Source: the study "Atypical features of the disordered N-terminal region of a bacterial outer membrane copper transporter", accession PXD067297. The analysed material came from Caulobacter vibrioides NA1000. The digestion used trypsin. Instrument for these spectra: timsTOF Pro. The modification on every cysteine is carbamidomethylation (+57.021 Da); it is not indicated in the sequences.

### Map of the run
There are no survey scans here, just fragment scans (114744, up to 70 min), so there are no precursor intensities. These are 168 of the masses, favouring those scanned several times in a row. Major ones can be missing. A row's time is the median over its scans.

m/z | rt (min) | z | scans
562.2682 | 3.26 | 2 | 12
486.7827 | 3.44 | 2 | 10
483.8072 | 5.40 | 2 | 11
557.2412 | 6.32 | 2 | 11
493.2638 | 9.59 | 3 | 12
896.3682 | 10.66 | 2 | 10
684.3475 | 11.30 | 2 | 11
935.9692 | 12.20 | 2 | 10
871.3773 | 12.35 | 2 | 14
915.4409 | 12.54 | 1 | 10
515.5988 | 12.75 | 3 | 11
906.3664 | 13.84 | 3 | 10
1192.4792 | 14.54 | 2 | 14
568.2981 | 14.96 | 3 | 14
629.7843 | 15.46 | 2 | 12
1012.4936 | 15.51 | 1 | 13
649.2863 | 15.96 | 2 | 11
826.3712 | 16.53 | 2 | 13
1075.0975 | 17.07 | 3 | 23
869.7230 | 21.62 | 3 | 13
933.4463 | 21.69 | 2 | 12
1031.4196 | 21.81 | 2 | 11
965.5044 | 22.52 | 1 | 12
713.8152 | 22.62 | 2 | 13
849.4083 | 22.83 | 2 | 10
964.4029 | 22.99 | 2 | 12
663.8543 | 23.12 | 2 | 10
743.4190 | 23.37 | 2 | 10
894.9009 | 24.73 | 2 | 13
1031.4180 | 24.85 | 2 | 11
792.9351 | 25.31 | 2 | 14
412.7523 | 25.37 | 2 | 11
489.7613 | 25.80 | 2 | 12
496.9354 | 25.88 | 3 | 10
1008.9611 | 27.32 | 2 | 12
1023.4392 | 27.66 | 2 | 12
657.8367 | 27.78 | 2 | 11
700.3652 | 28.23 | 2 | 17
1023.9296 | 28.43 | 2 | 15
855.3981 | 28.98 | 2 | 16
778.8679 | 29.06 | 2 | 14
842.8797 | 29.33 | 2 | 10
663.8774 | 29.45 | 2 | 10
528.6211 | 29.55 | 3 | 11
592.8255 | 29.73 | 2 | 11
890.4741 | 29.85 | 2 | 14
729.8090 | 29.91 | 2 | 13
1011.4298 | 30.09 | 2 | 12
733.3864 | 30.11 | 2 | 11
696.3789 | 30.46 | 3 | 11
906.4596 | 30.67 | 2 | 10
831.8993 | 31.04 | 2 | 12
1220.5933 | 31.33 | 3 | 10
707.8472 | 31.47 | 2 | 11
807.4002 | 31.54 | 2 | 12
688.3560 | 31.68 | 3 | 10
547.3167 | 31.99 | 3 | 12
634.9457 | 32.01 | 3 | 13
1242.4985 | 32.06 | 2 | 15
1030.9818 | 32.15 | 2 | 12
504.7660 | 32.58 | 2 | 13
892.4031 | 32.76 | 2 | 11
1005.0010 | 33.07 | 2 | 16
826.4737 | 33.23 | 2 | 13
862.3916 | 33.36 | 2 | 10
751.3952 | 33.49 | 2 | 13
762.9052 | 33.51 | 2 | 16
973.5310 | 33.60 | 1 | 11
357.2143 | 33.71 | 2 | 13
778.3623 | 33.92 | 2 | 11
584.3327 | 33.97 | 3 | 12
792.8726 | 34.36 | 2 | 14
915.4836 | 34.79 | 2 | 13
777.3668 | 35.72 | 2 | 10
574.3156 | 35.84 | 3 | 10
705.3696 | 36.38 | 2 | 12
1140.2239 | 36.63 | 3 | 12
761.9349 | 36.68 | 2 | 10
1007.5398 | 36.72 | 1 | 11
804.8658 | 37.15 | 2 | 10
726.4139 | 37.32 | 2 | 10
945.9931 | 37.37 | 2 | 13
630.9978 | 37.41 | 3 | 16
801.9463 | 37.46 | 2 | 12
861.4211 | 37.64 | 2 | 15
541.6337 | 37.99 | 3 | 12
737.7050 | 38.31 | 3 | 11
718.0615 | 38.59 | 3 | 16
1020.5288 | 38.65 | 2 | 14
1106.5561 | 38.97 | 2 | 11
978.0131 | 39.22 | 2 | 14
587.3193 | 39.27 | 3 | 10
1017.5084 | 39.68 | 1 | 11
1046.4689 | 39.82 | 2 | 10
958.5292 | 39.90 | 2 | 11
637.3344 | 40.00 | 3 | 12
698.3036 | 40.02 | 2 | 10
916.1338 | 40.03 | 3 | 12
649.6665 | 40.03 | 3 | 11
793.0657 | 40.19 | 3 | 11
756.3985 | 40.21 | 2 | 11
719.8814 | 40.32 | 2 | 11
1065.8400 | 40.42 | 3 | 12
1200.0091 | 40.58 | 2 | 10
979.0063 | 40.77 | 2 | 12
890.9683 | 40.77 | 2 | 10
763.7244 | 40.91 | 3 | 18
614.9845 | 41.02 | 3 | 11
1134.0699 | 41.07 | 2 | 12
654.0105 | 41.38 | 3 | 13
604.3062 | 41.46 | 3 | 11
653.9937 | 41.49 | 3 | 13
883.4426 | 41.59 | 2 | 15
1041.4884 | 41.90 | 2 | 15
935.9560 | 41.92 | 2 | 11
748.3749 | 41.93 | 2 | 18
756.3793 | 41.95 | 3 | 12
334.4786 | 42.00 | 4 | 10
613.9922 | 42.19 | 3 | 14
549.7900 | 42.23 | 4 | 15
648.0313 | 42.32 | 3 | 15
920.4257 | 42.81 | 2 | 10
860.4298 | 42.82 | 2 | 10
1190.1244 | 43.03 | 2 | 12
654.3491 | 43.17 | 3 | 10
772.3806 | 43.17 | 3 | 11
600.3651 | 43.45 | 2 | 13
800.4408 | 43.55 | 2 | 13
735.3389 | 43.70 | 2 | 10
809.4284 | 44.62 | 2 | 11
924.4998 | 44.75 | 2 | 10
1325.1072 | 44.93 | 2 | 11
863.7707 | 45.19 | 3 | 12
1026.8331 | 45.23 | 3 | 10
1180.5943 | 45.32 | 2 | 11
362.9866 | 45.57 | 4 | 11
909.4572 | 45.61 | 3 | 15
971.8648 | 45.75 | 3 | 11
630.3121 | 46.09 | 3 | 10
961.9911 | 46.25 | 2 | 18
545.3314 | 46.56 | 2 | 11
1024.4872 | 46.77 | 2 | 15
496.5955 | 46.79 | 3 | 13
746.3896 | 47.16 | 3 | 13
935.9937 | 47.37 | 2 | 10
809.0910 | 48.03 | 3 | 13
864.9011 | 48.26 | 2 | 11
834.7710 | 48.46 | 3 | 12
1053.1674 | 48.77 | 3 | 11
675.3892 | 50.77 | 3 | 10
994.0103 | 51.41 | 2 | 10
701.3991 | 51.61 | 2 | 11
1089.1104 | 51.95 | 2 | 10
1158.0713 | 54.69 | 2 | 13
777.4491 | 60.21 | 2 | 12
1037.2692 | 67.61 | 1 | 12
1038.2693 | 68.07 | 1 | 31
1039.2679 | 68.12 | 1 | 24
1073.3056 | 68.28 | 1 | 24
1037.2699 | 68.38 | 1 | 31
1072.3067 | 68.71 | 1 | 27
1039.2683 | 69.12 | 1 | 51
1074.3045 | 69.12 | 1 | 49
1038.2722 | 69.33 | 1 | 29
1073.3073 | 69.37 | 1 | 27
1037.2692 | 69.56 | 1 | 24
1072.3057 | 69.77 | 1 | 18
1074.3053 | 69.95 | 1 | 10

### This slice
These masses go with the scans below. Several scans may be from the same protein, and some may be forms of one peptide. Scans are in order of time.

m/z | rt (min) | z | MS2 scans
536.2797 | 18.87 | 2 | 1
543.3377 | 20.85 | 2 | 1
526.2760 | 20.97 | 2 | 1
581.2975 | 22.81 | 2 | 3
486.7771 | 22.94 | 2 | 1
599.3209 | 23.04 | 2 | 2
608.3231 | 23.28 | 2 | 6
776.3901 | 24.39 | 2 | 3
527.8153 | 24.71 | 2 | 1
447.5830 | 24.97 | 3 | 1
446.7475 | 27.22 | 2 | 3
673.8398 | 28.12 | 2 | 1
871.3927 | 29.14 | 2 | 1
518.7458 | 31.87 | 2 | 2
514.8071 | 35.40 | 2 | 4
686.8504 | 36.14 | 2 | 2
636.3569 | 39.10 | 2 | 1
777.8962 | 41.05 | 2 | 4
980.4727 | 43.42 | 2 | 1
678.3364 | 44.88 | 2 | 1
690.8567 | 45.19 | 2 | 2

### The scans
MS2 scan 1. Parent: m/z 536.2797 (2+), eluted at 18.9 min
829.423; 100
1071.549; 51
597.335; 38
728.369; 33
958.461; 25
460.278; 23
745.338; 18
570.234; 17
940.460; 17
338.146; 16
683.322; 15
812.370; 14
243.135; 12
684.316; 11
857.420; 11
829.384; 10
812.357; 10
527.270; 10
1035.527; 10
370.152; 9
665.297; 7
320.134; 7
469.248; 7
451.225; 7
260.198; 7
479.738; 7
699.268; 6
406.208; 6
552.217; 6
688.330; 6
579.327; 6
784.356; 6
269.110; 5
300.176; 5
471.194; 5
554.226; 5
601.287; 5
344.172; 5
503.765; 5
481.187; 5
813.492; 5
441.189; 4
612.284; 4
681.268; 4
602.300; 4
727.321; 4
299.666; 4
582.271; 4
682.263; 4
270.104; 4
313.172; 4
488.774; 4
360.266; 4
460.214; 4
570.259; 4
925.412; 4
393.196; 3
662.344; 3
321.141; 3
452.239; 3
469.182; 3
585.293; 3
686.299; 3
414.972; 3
Proposed peptides:
  LETMHAELK, probability 0.99
Matched peaks: 829.423 (y7) | 1071.549 (precursor) | 597.335 (y5) | 728.369 (y6) | 958.461 (y8) | 460.278 (y4) | 940.460 (y8-H2O) | 338.146 (internal HAE) | 683.322 (b6) | 243.135 (b2) | 812.357 (b7) | 527.270 (precursor-H2O(2+)) | 320.134 (internal HAE-H2O) | 260.198 (y2) | 479.738 (y8(2+)) | 406.208 (y7-H2O(2+)) | 579.327 (y5-H2O) | 612.284 (b5)

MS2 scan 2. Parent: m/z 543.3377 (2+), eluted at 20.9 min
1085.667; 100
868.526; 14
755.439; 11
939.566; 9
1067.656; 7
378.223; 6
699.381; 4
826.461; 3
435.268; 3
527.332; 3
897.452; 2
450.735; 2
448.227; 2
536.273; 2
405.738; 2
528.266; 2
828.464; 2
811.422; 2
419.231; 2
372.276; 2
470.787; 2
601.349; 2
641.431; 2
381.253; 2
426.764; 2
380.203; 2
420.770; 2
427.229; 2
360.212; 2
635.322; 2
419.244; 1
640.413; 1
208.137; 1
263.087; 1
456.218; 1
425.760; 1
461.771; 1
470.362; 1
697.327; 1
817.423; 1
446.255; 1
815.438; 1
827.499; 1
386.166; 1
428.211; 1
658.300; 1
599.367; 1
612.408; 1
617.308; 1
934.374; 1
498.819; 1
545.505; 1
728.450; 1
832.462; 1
Proposed peptides:
  KRLELDIAK, probability 0.98
Matched peaks: 1085.667 (precursor) | 868.526 (b7) | 755.439 (b6) | 939.566 (b8) | 378.223 (b6(2+)) | 527.332 (b4) | 640.413 (b5) | 425.760 (b7-H2O(2+)) | 461.771 (b8-NH3(2+)) | 446.255 (y4)

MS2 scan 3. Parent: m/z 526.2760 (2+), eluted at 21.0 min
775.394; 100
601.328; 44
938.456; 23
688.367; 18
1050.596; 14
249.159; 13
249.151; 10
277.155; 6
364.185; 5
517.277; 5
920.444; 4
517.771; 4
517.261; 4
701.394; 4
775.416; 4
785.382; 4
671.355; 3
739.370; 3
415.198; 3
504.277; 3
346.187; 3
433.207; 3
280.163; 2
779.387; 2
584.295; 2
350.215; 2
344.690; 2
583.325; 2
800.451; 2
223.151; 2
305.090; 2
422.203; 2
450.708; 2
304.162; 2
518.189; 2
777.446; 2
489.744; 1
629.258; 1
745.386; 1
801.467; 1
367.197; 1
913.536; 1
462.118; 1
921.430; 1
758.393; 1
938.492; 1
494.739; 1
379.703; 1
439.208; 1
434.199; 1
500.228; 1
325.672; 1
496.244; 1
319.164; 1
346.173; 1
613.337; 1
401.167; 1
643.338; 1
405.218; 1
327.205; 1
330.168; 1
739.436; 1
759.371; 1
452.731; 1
Proposed peptides:
  LYSSPSIER, probability 0.99
Matched peaks: 775.394 (y7) | 601.328 (y5) | 938.456 (y8) | 688.367 (y6) | 249.159 (a2) | 277.155 (b2) | 364.185 (b3) | 920.444 (y8-H2O) | 504.277 (y4) | 433.207 (b4-H2O) | 583.325 (y5-H2O) | 304.162 (y2) | 921.430 (y8-NH3) | 346.173 (b3-H2O) | 330.168 (internal SIE)

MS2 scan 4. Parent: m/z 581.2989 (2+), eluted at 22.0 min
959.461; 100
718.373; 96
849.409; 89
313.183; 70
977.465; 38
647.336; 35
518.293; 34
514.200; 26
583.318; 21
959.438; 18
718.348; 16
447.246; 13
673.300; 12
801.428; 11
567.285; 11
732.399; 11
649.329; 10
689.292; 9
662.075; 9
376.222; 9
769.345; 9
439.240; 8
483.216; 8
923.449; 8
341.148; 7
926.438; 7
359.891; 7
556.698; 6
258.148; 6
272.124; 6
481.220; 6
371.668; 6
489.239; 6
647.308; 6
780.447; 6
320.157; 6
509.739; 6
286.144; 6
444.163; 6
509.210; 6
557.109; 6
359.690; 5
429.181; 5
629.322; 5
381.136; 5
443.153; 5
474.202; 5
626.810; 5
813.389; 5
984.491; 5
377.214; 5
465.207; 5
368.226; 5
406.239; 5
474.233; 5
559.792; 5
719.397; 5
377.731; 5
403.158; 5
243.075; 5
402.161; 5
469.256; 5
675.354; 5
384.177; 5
Proposed peptides:
  ALQMAEAASAAK, probability 0.99
Matched peaks: 959.461 (y10-H2O) | 718.373 (y8) | 849.409 (y9) | 313.183 (b3) | 977.465 (y10) | 647.336 (y7) | 518.293 (y6) | 376.222 (y4) | 926.438 (b10-H2O) | 272.124 (internal AEA) | 489.239 (y10(2+)) | 359.690 (y8(2+)) | 629.322 (y7-H2O)

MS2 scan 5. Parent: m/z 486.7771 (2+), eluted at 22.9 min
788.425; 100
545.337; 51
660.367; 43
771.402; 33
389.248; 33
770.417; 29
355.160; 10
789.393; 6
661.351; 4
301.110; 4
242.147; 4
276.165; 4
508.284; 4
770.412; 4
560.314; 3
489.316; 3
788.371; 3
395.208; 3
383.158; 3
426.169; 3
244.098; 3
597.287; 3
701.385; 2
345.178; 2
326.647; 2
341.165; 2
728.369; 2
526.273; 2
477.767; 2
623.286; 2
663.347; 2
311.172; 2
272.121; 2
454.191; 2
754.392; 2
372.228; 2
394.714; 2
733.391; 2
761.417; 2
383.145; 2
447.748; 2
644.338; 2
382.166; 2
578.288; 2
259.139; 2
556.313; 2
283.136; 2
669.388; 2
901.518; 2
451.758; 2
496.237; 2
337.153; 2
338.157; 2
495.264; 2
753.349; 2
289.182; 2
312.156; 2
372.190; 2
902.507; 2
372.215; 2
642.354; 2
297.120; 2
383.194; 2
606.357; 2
Proposed peptides:
  AIQDGVLTR, probability 0.99
Matched peaks: 788.425 (y7) | 545.337 (y5) | 660.367 (y6) | 771.402 (y7-NH3) | 389.248 (y3) | 770.417 (y7-H2O) | 301.110 (internal QDG) | 242.147 (internal IQ) | 276.165 (y2) | 477.767 (precursor-H2O(2+)) | 272.121 (internal DGV) | 372.228 (y3-NH3) | 394.714 (y7(2+)) | 259.139 (y2-NH3) | 901.518 (y8) | 642.354 (y6-H2O)

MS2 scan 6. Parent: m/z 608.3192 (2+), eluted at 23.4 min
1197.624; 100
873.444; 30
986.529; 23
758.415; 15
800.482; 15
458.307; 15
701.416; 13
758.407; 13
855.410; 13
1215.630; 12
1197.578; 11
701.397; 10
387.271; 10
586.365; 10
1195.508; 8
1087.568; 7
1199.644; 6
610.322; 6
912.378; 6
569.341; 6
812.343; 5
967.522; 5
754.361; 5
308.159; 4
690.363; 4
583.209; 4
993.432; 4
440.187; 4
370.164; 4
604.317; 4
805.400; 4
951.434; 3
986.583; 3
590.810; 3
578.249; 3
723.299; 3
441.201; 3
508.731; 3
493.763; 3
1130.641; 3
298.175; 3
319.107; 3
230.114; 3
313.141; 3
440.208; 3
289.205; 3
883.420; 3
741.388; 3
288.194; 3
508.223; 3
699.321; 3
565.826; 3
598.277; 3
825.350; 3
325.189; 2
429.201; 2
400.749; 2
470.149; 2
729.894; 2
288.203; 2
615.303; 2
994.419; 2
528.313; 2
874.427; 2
Proposed peptides:
  QTIDGDQAVLR, probability 0.99
Matched peaks: 873.444 (y8) | 986.529 (y9) | 758.415 (y7) | 458.307 (y4) | 1215.630 (precursor) | 701.397 (y6) | 387.271 (y3) | 586.365 (y5) | 1087.568 (y10) | 569.341 (y5-NH3) | 812.343 (b8-NH3) | 441.201 (b4-NH3) | 493.763 (y9(2+)) | 230.114 (b2) | 440.208 (b4-H2O) | 741.388 (y7-NH3) | 325.189 (b3-H2O) | 288.203 (y2)

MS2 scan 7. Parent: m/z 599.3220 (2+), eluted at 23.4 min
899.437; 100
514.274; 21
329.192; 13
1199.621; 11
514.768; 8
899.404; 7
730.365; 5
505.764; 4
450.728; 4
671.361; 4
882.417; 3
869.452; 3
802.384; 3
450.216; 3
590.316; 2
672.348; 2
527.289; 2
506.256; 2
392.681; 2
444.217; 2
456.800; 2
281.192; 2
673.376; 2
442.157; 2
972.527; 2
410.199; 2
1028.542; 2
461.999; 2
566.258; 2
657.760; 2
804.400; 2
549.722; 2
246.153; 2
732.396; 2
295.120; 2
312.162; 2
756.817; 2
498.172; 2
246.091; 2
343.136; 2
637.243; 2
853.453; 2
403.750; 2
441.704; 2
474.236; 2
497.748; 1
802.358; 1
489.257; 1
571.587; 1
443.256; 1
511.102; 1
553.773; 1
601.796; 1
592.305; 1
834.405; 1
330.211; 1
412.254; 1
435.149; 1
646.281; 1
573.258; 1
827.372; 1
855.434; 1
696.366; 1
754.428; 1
Proposed peptides:
  GLKPMNLDGPR, probability 0.99
Matched peaks: 899.437 (y8) | 514.274 (y9(2+)) | 329.192 (y3) | 505.764 (y9-NH3(2+)) | 882.417 (y8-NH3) | 869.452 (b8) | 802.384 (y7) | 450.216 (y8(2+)) | 590.316 (precursor-H2O(2+)) | 444.217 (y4) | 281.192 (b3-H2O) | 312.162 (y3-NH3) | 246.091 (internal MN) | 441.704 (y8-NH3(2+)) | 754.428 (b7)

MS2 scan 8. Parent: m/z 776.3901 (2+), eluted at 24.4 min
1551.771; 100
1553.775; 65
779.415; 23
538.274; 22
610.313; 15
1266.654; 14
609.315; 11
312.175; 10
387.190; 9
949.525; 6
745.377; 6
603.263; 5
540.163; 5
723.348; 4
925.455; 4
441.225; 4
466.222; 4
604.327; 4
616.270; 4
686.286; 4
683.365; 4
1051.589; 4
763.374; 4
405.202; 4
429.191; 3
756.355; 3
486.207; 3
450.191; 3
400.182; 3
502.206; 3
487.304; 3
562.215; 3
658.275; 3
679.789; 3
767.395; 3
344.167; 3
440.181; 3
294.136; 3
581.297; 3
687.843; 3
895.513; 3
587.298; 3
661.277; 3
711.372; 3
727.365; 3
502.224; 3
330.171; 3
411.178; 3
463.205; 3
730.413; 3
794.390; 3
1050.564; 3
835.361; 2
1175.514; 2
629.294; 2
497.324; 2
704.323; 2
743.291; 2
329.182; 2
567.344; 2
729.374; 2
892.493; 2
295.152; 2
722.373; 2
Proposed peptides:
  GEVTDTGIGIAPEHR, probability 0.99
Matched peaks: 1551.771 (precursor) | 779.415 (y7) | 538.274 (y4) | 1266.654 (y12) | 609.315 (y5) | 312.175 (y2) | 387.190 (b4) | 949.525 (y9) | 603.263 (b6) | 925.455 (b10-H2O) | 441.225 (y3) | 683.365 (y13(2+)) | 502.206 (b5) | 767.395 (precursor-H2O(2+)) | 1050.564 (y10) | 329.182 (internal TGIG) | 892.493 (y8) | 295.152 (y2-NH3)

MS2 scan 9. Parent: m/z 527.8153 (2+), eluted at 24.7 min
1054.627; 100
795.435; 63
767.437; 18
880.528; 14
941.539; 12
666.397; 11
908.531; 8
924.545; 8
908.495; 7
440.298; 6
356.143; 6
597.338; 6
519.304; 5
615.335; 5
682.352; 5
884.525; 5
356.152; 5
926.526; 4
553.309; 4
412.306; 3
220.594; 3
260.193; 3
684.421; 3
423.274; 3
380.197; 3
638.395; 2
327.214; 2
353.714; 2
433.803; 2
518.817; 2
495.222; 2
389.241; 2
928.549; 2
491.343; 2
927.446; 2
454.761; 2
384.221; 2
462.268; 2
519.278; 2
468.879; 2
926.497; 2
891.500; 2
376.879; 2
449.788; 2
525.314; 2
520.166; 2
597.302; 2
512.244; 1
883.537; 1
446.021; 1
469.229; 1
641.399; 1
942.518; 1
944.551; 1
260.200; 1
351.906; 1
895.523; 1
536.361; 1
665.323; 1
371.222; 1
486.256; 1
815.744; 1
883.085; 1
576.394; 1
Proposed peptides:
  LGLRPEELK, probability 0.99
Matched peaks: 1054.627 (precursor) | 795.435 (b7) | 767.437 (a7) | 880.528 (a8) | 941.539 (y8) | 666.397 (b6) | 908.531 (b8) | 440.298 (b4) | 356.143 (internal PEE) | 519.304 (precursor-NH3(2+)) | 615.335 (y5) | 884.525 (y7) | 412.306 (a4) | 423.274 (b4-NH3) | 638.395 (a6) | 327.214 (internal GLR) | 518.817 (precursor-H2O(2+)) | 389.241 (y3) | 454.761 (b8(2+)) | 462.268 (y8-H2O(2+)) | 891.500 (b8-NH3) | 512.244 (internal RPEE) | 469.229 (internal PEEL) | 260.200 (y2) | 371.222 (y3-H2O)

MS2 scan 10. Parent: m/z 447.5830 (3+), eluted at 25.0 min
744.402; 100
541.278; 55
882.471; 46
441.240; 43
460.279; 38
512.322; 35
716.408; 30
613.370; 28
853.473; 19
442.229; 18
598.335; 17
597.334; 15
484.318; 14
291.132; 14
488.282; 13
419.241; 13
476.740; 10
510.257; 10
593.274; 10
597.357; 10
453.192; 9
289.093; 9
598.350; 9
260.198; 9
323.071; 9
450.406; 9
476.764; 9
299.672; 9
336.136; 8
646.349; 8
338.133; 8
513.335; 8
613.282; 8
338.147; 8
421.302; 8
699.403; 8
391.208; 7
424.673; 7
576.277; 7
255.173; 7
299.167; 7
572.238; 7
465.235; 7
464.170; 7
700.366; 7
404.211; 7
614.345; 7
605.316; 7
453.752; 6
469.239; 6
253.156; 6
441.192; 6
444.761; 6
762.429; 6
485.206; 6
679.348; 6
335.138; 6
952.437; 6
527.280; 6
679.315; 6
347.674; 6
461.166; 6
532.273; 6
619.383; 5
Relative to scan 1, the neutral mass is about 269.18 Da heavier. Shared peaks include that scan's y2, y4 and y5. Moved by the same mass: that scan's b2 to 512.322 (b4 here).
Proposed peptides:
  LRLETMHAELK, probability 0.99
Matched peaks: 744.402 (b6) | 541.278 (b9(2+)) | 441.240 (b7(2+)) | 460.279 (y4) | 512.322 (b4) | 613.370 (b5) | 597.334 (y5) | 260.198 (y2) | 476.764 (b8(2+)) | 338.147 (internal HAE) | 299.167 (y5(2+)) | 605.316 (y10-H2O(2+)) | 441.192 (internal TMHA) | 527.280 (y9-H2O(2+)) | 532.273 (b9-H2O(2+))

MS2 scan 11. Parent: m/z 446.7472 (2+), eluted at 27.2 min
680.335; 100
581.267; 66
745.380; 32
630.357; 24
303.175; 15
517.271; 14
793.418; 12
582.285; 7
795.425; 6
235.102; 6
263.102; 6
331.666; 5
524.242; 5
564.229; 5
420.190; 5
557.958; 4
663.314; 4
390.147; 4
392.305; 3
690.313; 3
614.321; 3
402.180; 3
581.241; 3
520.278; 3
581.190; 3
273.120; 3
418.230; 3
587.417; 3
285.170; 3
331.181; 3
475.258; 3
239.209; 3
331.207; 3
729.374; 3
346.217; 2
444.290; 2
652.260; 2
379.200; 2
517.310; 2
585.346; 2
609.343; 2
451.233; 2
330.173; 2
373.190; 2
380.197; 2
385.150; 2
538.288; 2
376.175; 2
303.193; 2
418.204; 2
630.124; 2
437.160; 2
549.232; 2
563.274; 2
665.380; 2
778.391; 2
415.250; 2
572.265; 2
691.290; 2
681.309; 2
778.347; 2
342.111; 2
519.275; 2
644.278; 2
Proposed peptides:
  VLVGSFDR, probability 0.99
Matched peaks: 680.335 (y6) | 581.267 (y5) | 793.418 (y7) | 263.102 (internal FD) | 331.666 (y6-H2O(2+)) | 524.242 (y4) | 420.190 (y3-NH3) | 663.314 (y6-NH3) | 273.120 (y2-NH3) | 585.346 (b6-H2O)

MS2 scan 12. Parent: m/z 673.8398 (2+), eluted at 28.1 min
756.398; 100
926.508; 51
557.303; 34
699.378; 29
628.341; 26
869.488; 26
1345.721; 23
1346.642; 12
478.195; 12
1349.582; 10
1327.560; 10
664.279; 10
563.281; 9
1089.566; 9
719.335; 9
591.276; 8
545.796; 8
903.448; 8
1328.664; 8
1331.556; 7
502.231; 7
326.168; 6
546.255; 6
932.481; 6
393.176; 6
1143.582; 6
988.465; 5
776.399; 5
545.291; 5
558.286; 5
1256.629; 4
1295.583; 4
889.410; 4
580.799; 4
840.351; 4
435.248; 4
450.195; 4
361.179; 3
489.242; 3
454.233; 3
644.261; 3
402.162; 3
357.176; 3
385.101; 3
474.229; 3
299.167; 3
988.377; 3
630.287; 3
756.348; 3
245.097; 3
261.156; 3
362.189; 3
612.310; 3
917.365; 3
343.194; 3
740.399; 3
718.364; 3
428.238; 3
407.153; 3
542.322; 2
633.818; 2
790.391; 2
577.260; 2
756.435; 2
Proposed peptides:
  ADAYGLGAAPVADR, probability 0.99
Matched peaks: 756.398 (y8) | 926.508 (y10) | 557.303 (y5) | 699.378 (y7) | 628.341 (y6) | 869.488 (y9) | 478.195 (b5) | 563.281 (a6) | 1089.566 (y11) | 719.335 (b8) | 591.276 (b6) | 1143.582 (y12-NH3) | 545.291 (y11(2+)) | 580.799 (y12(2+)) | 435.248 (y9(2+)) | 450.195 (a5) | 361.179 (y3) | 630.287 (b7-H2O) | 407.153 (internal DAYG)

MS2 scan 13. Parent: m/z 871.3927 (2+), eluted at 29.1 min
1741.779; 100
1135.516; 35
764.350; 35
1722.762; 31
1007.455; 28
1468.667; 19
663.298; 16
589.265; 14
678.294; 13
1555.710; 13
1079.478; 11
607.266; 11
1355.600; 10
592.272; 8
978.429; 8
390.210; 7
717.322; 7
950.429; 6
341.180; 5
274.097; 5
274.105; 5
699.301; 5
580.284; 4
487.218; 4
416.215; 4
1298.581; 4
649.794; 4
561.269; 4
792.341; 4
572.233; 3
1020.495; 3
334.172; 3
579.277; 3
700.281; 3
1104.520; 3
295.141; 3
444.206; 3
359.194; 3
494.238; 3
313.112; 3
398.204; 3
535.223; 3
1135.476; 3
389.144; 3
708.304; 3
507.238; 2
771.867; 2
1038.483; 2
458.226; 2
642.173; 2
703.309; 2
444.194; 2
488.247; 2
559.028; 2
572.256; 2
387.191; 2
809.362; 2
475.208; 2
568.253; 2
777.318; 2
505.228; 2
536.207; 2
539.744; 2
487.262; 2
Proposed peptides:
  GESIGYGAGWTASDNTR, probability 0.99
Matched peaks: 1741.779 (precursor) | 1135.516 (y11) | 764.350 (y7) | 1007.455 (y9) | 1468.667 (y14) | 663.298 (y6) | 589.265 (b6-H2O) | 678.294 (y13(2+)) | 1555.710 (y15) | 1079.478 (b11) | 607.266 (b6) | 1355.600 (y13) | 592.272 (y5) | 978.429 (b10) | 390.210 (y3) | 717.322 (b8-H2O) | 950.429 (y8) | 274.105 (b3) | 487.218 (y4-H2O) | 416.215 (a5) | 1298.581 (y12) | 649.794 (y12(2+)) | 792.341 (b9) | 579.277 (a6) | 444.206 (b5) | 359.194 (a4) | 387.191 (b4) | 568.253 (y11(2+)) | 505.228 (y4) | 539.744 (y10(2+))

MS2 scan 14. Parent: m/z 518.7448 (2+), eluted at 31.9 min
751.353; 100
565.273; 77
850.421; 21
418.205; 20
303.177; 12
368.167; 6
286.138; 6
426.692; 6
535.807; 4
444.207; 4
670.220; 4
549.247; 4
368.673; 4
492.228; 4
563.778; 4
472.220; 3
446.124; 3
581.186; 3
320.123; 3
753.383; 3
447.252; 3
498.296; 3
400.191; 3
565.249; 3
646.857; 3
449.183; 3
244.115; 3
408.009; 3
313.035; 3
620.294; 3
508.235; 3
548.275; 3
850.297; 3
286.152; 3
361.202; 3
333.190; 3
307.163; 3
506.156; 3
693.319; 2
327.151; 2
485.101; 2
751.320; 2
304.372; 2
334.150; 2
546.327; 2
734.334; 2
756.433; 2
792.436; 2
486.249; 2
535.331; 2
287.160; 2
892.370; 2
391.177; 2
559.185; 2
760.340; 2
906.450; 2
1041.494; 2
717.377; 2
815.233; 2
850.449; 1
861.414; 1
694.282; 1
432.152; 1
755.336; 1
Proposed peptides:
  GEVWFDGAR, probability 0.99
Matched peaks: 751.353 (y6) | 565.273 (y5) | 850.421 (y7) | 418.205 (y4) | 303.177 (y3) | 286.138 (b3) | 472.220 (b4) | 320.123 (internal FDG) | 400.191 (y4-H2O) | 449.183 (internal WFD) | 286.152 (y3-NH3)

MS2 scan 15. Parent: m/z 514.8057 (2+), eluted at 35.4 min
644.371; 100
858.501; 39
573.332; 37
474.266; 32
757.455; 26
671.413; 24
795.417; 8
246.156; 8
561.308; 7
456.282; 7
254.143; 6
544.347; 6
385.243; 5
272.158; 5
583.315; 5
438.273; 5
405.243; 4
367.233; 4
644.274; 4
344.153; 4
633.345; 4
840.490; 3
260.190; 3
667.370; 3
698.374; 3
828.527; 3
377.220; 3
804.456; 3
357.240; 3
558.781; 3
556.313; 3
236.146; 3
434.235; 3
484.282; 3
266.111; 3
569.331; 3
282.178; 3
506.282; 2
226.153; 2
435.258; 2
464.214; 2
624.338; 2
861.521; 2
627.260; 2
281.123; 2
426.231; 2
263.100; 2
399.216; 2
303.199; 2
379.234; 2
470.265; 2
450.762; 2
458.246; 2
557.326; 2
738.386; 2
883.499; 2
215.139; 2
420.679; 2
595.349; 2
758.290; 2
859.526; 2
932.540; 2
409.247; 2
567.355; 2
Proposed peptides:
  AVTLAVIDAR, probability 0.99
Matched peaks: 644.371 (y6) | 858.501 (y8) | 573.332 (y5) | 474.266 (y4) | 757.455 (y7) | 246.156 (y2) | 456.282 (b5) | 385.243 (b4) | 272.158 (b3) | 438.273 (b5-H2O) | 367.233 (b4-H2O) | 344.153 (y3-NH3) | 840.490 (y8-H2O) | 556.313 (y5-NH3) | 379.234 (y7(2+)) | 215.139 (internal TL)

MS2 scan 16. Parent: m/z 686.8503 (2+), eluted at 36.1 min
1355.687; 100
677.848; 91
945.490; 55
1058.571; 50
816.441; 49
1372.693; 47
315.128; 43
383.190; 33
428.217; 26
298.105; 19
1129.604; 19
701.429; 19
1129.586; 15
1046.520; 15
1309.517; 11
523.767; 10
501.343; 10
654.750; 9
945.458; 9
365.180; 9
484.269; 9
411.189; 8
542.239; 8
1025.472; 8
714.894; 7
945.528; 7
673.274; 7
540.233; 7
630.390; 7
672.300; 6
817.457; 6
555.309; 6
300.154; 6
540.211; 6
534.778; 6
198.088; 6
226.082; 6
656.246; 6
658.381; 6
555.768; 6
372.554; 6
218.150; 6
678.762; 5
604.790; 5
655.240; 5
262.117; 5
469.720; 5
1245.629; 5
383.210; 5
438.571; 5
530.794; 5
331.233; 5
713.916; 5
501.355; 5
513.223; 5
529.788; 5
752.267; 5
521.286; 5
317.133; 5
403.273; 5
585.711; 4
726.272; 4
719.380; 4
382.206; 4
Proposed peptides:
  QDAIEDAEVALAK, probability 0.99
Matched peaks: 677.848 (precursor-H2O(2+)) | 945.490 (y9) | 1058.571 (y10) | 816.441 (y8) | 1372.693 (precursor) | 315.128 (b3) | 428.217 (b4) | 298.105 (b3-NH3) | 1129.604 (y11) | 701.429 (y7) | 501.343 (y5) | 411.189 (b4-NH3) | 540.233 (b5-NH3) | 630.390 (y6) | 300.154 (internal DAI) | 226.082 (b2-H2O) | 218.150 (y2) | 331.233 (y3) | 529.788 (y10(2+)) | 521.286 (y10-NH3(2+))

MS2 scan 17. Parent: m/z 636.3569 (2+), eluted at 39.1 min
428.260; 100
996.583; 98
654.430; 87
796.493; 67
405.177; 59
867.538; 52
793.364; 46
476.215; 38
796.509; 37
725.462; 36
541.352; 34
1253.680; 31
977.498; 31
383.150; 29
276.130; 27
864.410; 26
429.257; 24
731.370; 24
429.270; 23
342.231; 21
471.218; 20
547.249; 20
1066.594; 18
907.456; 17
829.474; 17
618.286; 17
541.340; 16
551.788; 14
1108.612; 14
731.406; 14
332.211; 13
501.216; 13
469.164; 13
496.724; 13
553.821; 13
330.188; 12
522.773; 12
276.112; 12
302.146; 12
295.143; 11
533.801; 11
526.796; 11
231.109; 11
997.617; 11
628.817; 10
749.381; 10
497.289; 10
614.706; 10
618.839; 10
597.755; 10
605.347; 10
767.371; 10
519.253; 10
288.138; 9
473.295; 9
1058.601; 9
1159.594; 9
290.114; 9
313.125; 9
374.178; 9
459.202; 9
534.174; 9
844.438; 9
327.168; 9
Proposed peptides:
  FQEAAALLPGVR, probability 0.99
Matched peaks: 428.260 (y4) | 996.583 (y10) | 654.430 (y6) | 405.177 (b3) | 867.538 (y9) | 476.215 (b4) | 796.509 (y8) | 725.462 (y7) | 541.352 (y5) | 276.130 (b2) | 731.370 (b7) | 547.249 (b5) | 618.286 (b6) | 553.821 (y11-H2O(2+)) | 519.253 (a5)

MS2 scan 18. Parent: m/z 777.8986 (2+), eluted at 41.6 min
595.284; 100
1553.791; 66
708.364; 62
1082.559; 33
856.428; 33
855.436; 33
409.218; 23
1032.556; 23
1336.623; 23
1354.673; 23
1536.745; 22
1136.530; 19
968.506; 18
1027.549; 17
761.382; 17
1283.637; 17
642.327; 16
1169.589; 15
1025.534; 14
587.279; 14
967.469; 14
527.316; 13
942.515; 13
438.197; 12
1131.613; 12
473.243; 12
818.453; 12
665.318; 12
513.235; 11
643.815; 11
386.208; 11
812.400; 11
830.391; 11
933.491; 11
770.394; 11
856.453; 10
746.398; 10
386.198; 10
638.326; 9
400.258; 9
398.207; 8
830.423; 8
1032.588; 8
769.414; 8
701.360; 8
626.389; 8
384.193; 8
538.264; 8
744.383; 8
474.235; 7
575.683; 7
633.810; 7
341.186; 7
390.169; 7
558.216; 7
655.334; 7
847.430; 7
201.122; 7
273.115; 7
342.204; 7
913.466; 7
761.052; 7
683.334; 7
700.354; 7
Proposed peptides:
  SLANSGGLFLGEAYR, probability 0.99
Matched peaks: 595.284 (y5) | 708.364 (y6) | 1082.559 (y10) | 855.436 (y7) | 409.218 (y3) | 1354.673 (y13) | 968.506 (y8) | 1283.637 (y12) | 642.327 (y12(2+)) | 1169.589 (y11) | 1025.534 (y9) | 587.279 (b7) | 942.515 (b10-H2O) | 473.243 (b5) | 513.235 (b6-NH3) | 386.208 (b4) | 830.391 (b9-NH3) | 538.264 (y4) | 633.810 (y12-NH3(2+)) | 847.430 (b9) | 201.122 (b2) | 683.334 (b8-NH3) | 700.354 (b8)

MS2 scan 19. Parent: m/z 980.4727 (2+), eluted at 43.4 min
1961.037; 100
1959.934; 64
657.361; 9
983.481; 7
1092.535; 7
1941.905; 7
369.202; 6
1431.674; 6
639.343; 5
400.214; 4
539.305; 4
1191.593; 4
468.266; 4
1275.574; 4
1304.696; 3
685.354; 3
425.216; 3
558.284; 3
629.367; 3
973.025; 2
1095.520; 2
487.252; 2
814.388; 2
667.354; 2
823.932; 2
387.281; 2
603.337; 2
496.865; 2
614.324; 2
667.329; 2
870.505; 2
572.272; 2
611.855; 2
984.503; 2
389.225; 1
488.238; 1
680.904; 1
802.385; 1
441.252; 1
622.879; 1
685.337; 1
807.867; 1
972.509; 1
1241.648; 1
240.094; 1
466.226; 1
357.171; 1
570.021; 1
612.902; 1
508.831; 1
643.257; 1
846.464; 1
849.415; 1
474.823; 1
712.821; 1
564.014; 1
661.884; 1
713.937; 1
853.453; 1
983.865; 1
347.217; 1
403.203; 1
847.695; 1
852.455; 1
Proposed peptides:
  AGLDATGVYEAMNQAVHGR, probability 0.90
Matched peaks: 1959.934 (precursor) | 983.481 (y9) | 369.202 (y3) | 1431.674 (y13) | 539.305 (y5) | 468.266 (y4) | 1275.574 (y11) | 685.354 (b8) | 1095.520 (y10-NH3) | 667.354 (y6) | 667.329 (b8-H2O) | 802.385 (y15(2+)) | 357.171 (b4)
Looks chimeric with: SGLGTAAVIVMDKDTDLVR (2+, m/z 981.02): 487.252 (b6) | 558.284 (b7) | 846.464 (y7) | 1092.535 (y9) | 1191.593 (y10)

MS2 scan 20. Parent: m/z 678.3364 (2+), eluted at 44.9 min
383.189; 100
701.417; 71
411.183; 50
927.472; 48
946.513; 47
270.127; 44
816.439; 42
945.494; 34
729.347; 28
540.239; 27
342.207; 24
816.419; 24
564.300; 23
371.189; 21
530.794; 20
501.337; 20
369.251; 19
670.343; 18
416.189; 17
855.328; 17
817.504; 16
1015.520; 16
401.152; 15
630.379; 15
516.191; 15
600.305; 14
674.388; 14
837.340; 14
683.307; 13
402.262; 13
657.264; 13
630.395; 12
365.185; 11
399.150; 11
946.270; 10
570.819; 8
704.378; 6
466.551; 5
Compared with scan 16, this peptide measures about 17.03 Da lighter. Shared peaks include scan 16's y5, y6, y7, y8 and y9. Shifted by that mass: that scan's b4 to 411.183.
Proposed peptides:
  [-17.0265]-QDAIEDAEVALAK, probability 0.90
Matched peaks: 383.189 (a4) | 701.417 (y7) | 411.183 (b4) | 927.472 (y9-H2O) | 816.439 (y8) | 945.494 (y9) | 540.239 (b5) | 342.207 (y7-H2O(2+)) | 371.189 (internal AEVA) | 501.337 (y5) | 855.328 (b8) | 630.379 (y6) | 837.340 (b8-H2O) | 402.262 (y4)

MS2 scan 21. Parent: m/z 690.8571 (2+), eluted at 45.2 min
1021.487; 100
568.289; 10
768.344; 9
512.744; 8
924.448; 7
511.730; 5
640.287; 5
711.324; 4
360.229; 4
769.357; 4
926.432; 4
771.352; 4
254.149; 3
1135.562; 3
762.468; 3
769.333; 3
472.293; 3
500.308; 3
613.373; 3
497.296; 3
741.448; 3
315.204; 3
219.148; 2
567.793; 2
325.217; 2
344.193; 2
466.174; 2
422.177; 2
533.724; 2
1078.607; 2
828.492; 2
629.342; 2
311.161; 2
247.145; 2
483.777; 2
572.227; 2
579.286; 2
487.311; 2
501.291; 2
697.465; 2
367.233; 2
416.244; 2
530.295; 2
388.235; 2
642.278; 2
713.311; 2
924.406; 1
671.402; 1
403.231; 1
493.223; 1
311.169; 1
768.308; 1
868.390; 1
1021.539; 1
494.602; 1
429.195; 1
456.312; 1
Proposed peptides:
  VFLPGVGAFASCR, probability 0.99
Matched peaks: 1021.487 (y10) | 768.344 (y7) | 924.448 (y9) | 640.287 (y5) | 711.324 (y6) | 360.229 (b3) | 254.149 (internal PGV) | 613.373 (b6) | 219.148 (a2) | 567.793 (y11(2+)) | 466.174 (internal FASC) | 422.177 (y3) | 247.145 (b2) | 367.233 (internal LPGV) | 493.223 (y4)

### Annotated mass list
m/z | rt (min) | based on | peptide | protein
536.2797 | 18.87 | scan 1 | LETMHAELK | histidine kinase (A0A0H3CAX2)
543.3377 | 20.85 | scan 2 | KRLELDIAK | histidine kinase (A0A0H3CAX2)
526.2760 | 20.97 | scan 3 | LYSSPSIER | histidine kinase (A0A0H3CAX2)
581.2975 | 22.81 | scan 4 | ALQMAEAASAAK | histidine kinase (A0A0H3CAX2)
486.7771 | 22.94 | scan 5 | AIQDGVLTR | DUF4136 domain-containing protein (A0A0H3CCA5)
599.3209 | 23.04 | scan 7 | GLKPMNLDGPR | histidine kinase (A0A0H3CAX2)
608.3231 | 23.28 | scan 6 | QTIDGDQAVLR | histidine kinase (A0A0H3CAX2)
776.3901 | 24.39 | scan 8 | GEVTDTGIGIAPEHR | histidine kinase (A0A0H3CAX2)
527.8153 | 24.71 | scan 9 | LGLRPEELK | alr
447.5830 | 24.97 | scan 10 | LRLETMHAELK | histidine kinase (A0A0H3CAX2)
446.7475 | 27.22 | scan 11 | VLVGSFDR | alr
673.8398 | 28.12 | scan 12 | ADAYGLGAAPVADR | alr
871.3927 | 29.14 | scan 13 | GESIGYGAGWTASDNTR | alr
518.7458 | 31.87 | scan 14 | GEVWFDGAR | alr
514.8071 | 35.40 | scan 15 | AVTLAVIDAR | DUF4136 domain-containing protein (A0A0H3CCA5)
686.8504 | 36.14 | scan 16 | QDAIEDAEVALAK | histidine kinase (A0A0H3CAX2)
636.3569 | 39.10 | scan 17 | FQEAAALLPGVR | alr
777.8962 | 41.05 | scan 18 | SLANSGGLFLGEAYR | alr
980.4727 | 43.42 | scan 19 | AGLDATGVYEAMNQAVHGR | hisH
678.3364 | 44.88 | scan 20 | [-17.0265]-QDAIEDAEVALAK | histidine kinase (A0A0H3CAX2)
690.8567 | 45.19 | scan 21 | VFLPGVGAFASCR | hisH

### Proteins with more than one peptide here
- Scans 1, 2, 3, 4, 6, 7, 8, 10, 16 and 20: 9 peptides of histidine kinase (CCNA_02587, A0A0H3CAX2). These scans cover residues 67-77, 84-96, 125-133, 214-234, 339-349 and 376-401 of its 605 residues.
- Scans 5 and 15: 2 peptides of DUF4136 domain-containing protein (CCNA_03437, A0A0H3CCA5). These scans cover residues 54-62 and 122-131 of its 165 residues.
- Scans 9, 11, 12, 13, 14, 17 and 18: 7 peptides of Alanine racemase (alr, Q9A7Q9). These scans cover residues 38-51, 136-152, 183-194, 196-210, 252-268 and 288-296 of its 364 residues.
- Scans 19 and 21: 2 peptides of Imidazole glycerol phosphate synthase subunit HisH (hisH, Q9A231). These scans cover residues 49-80 of its 213 residues.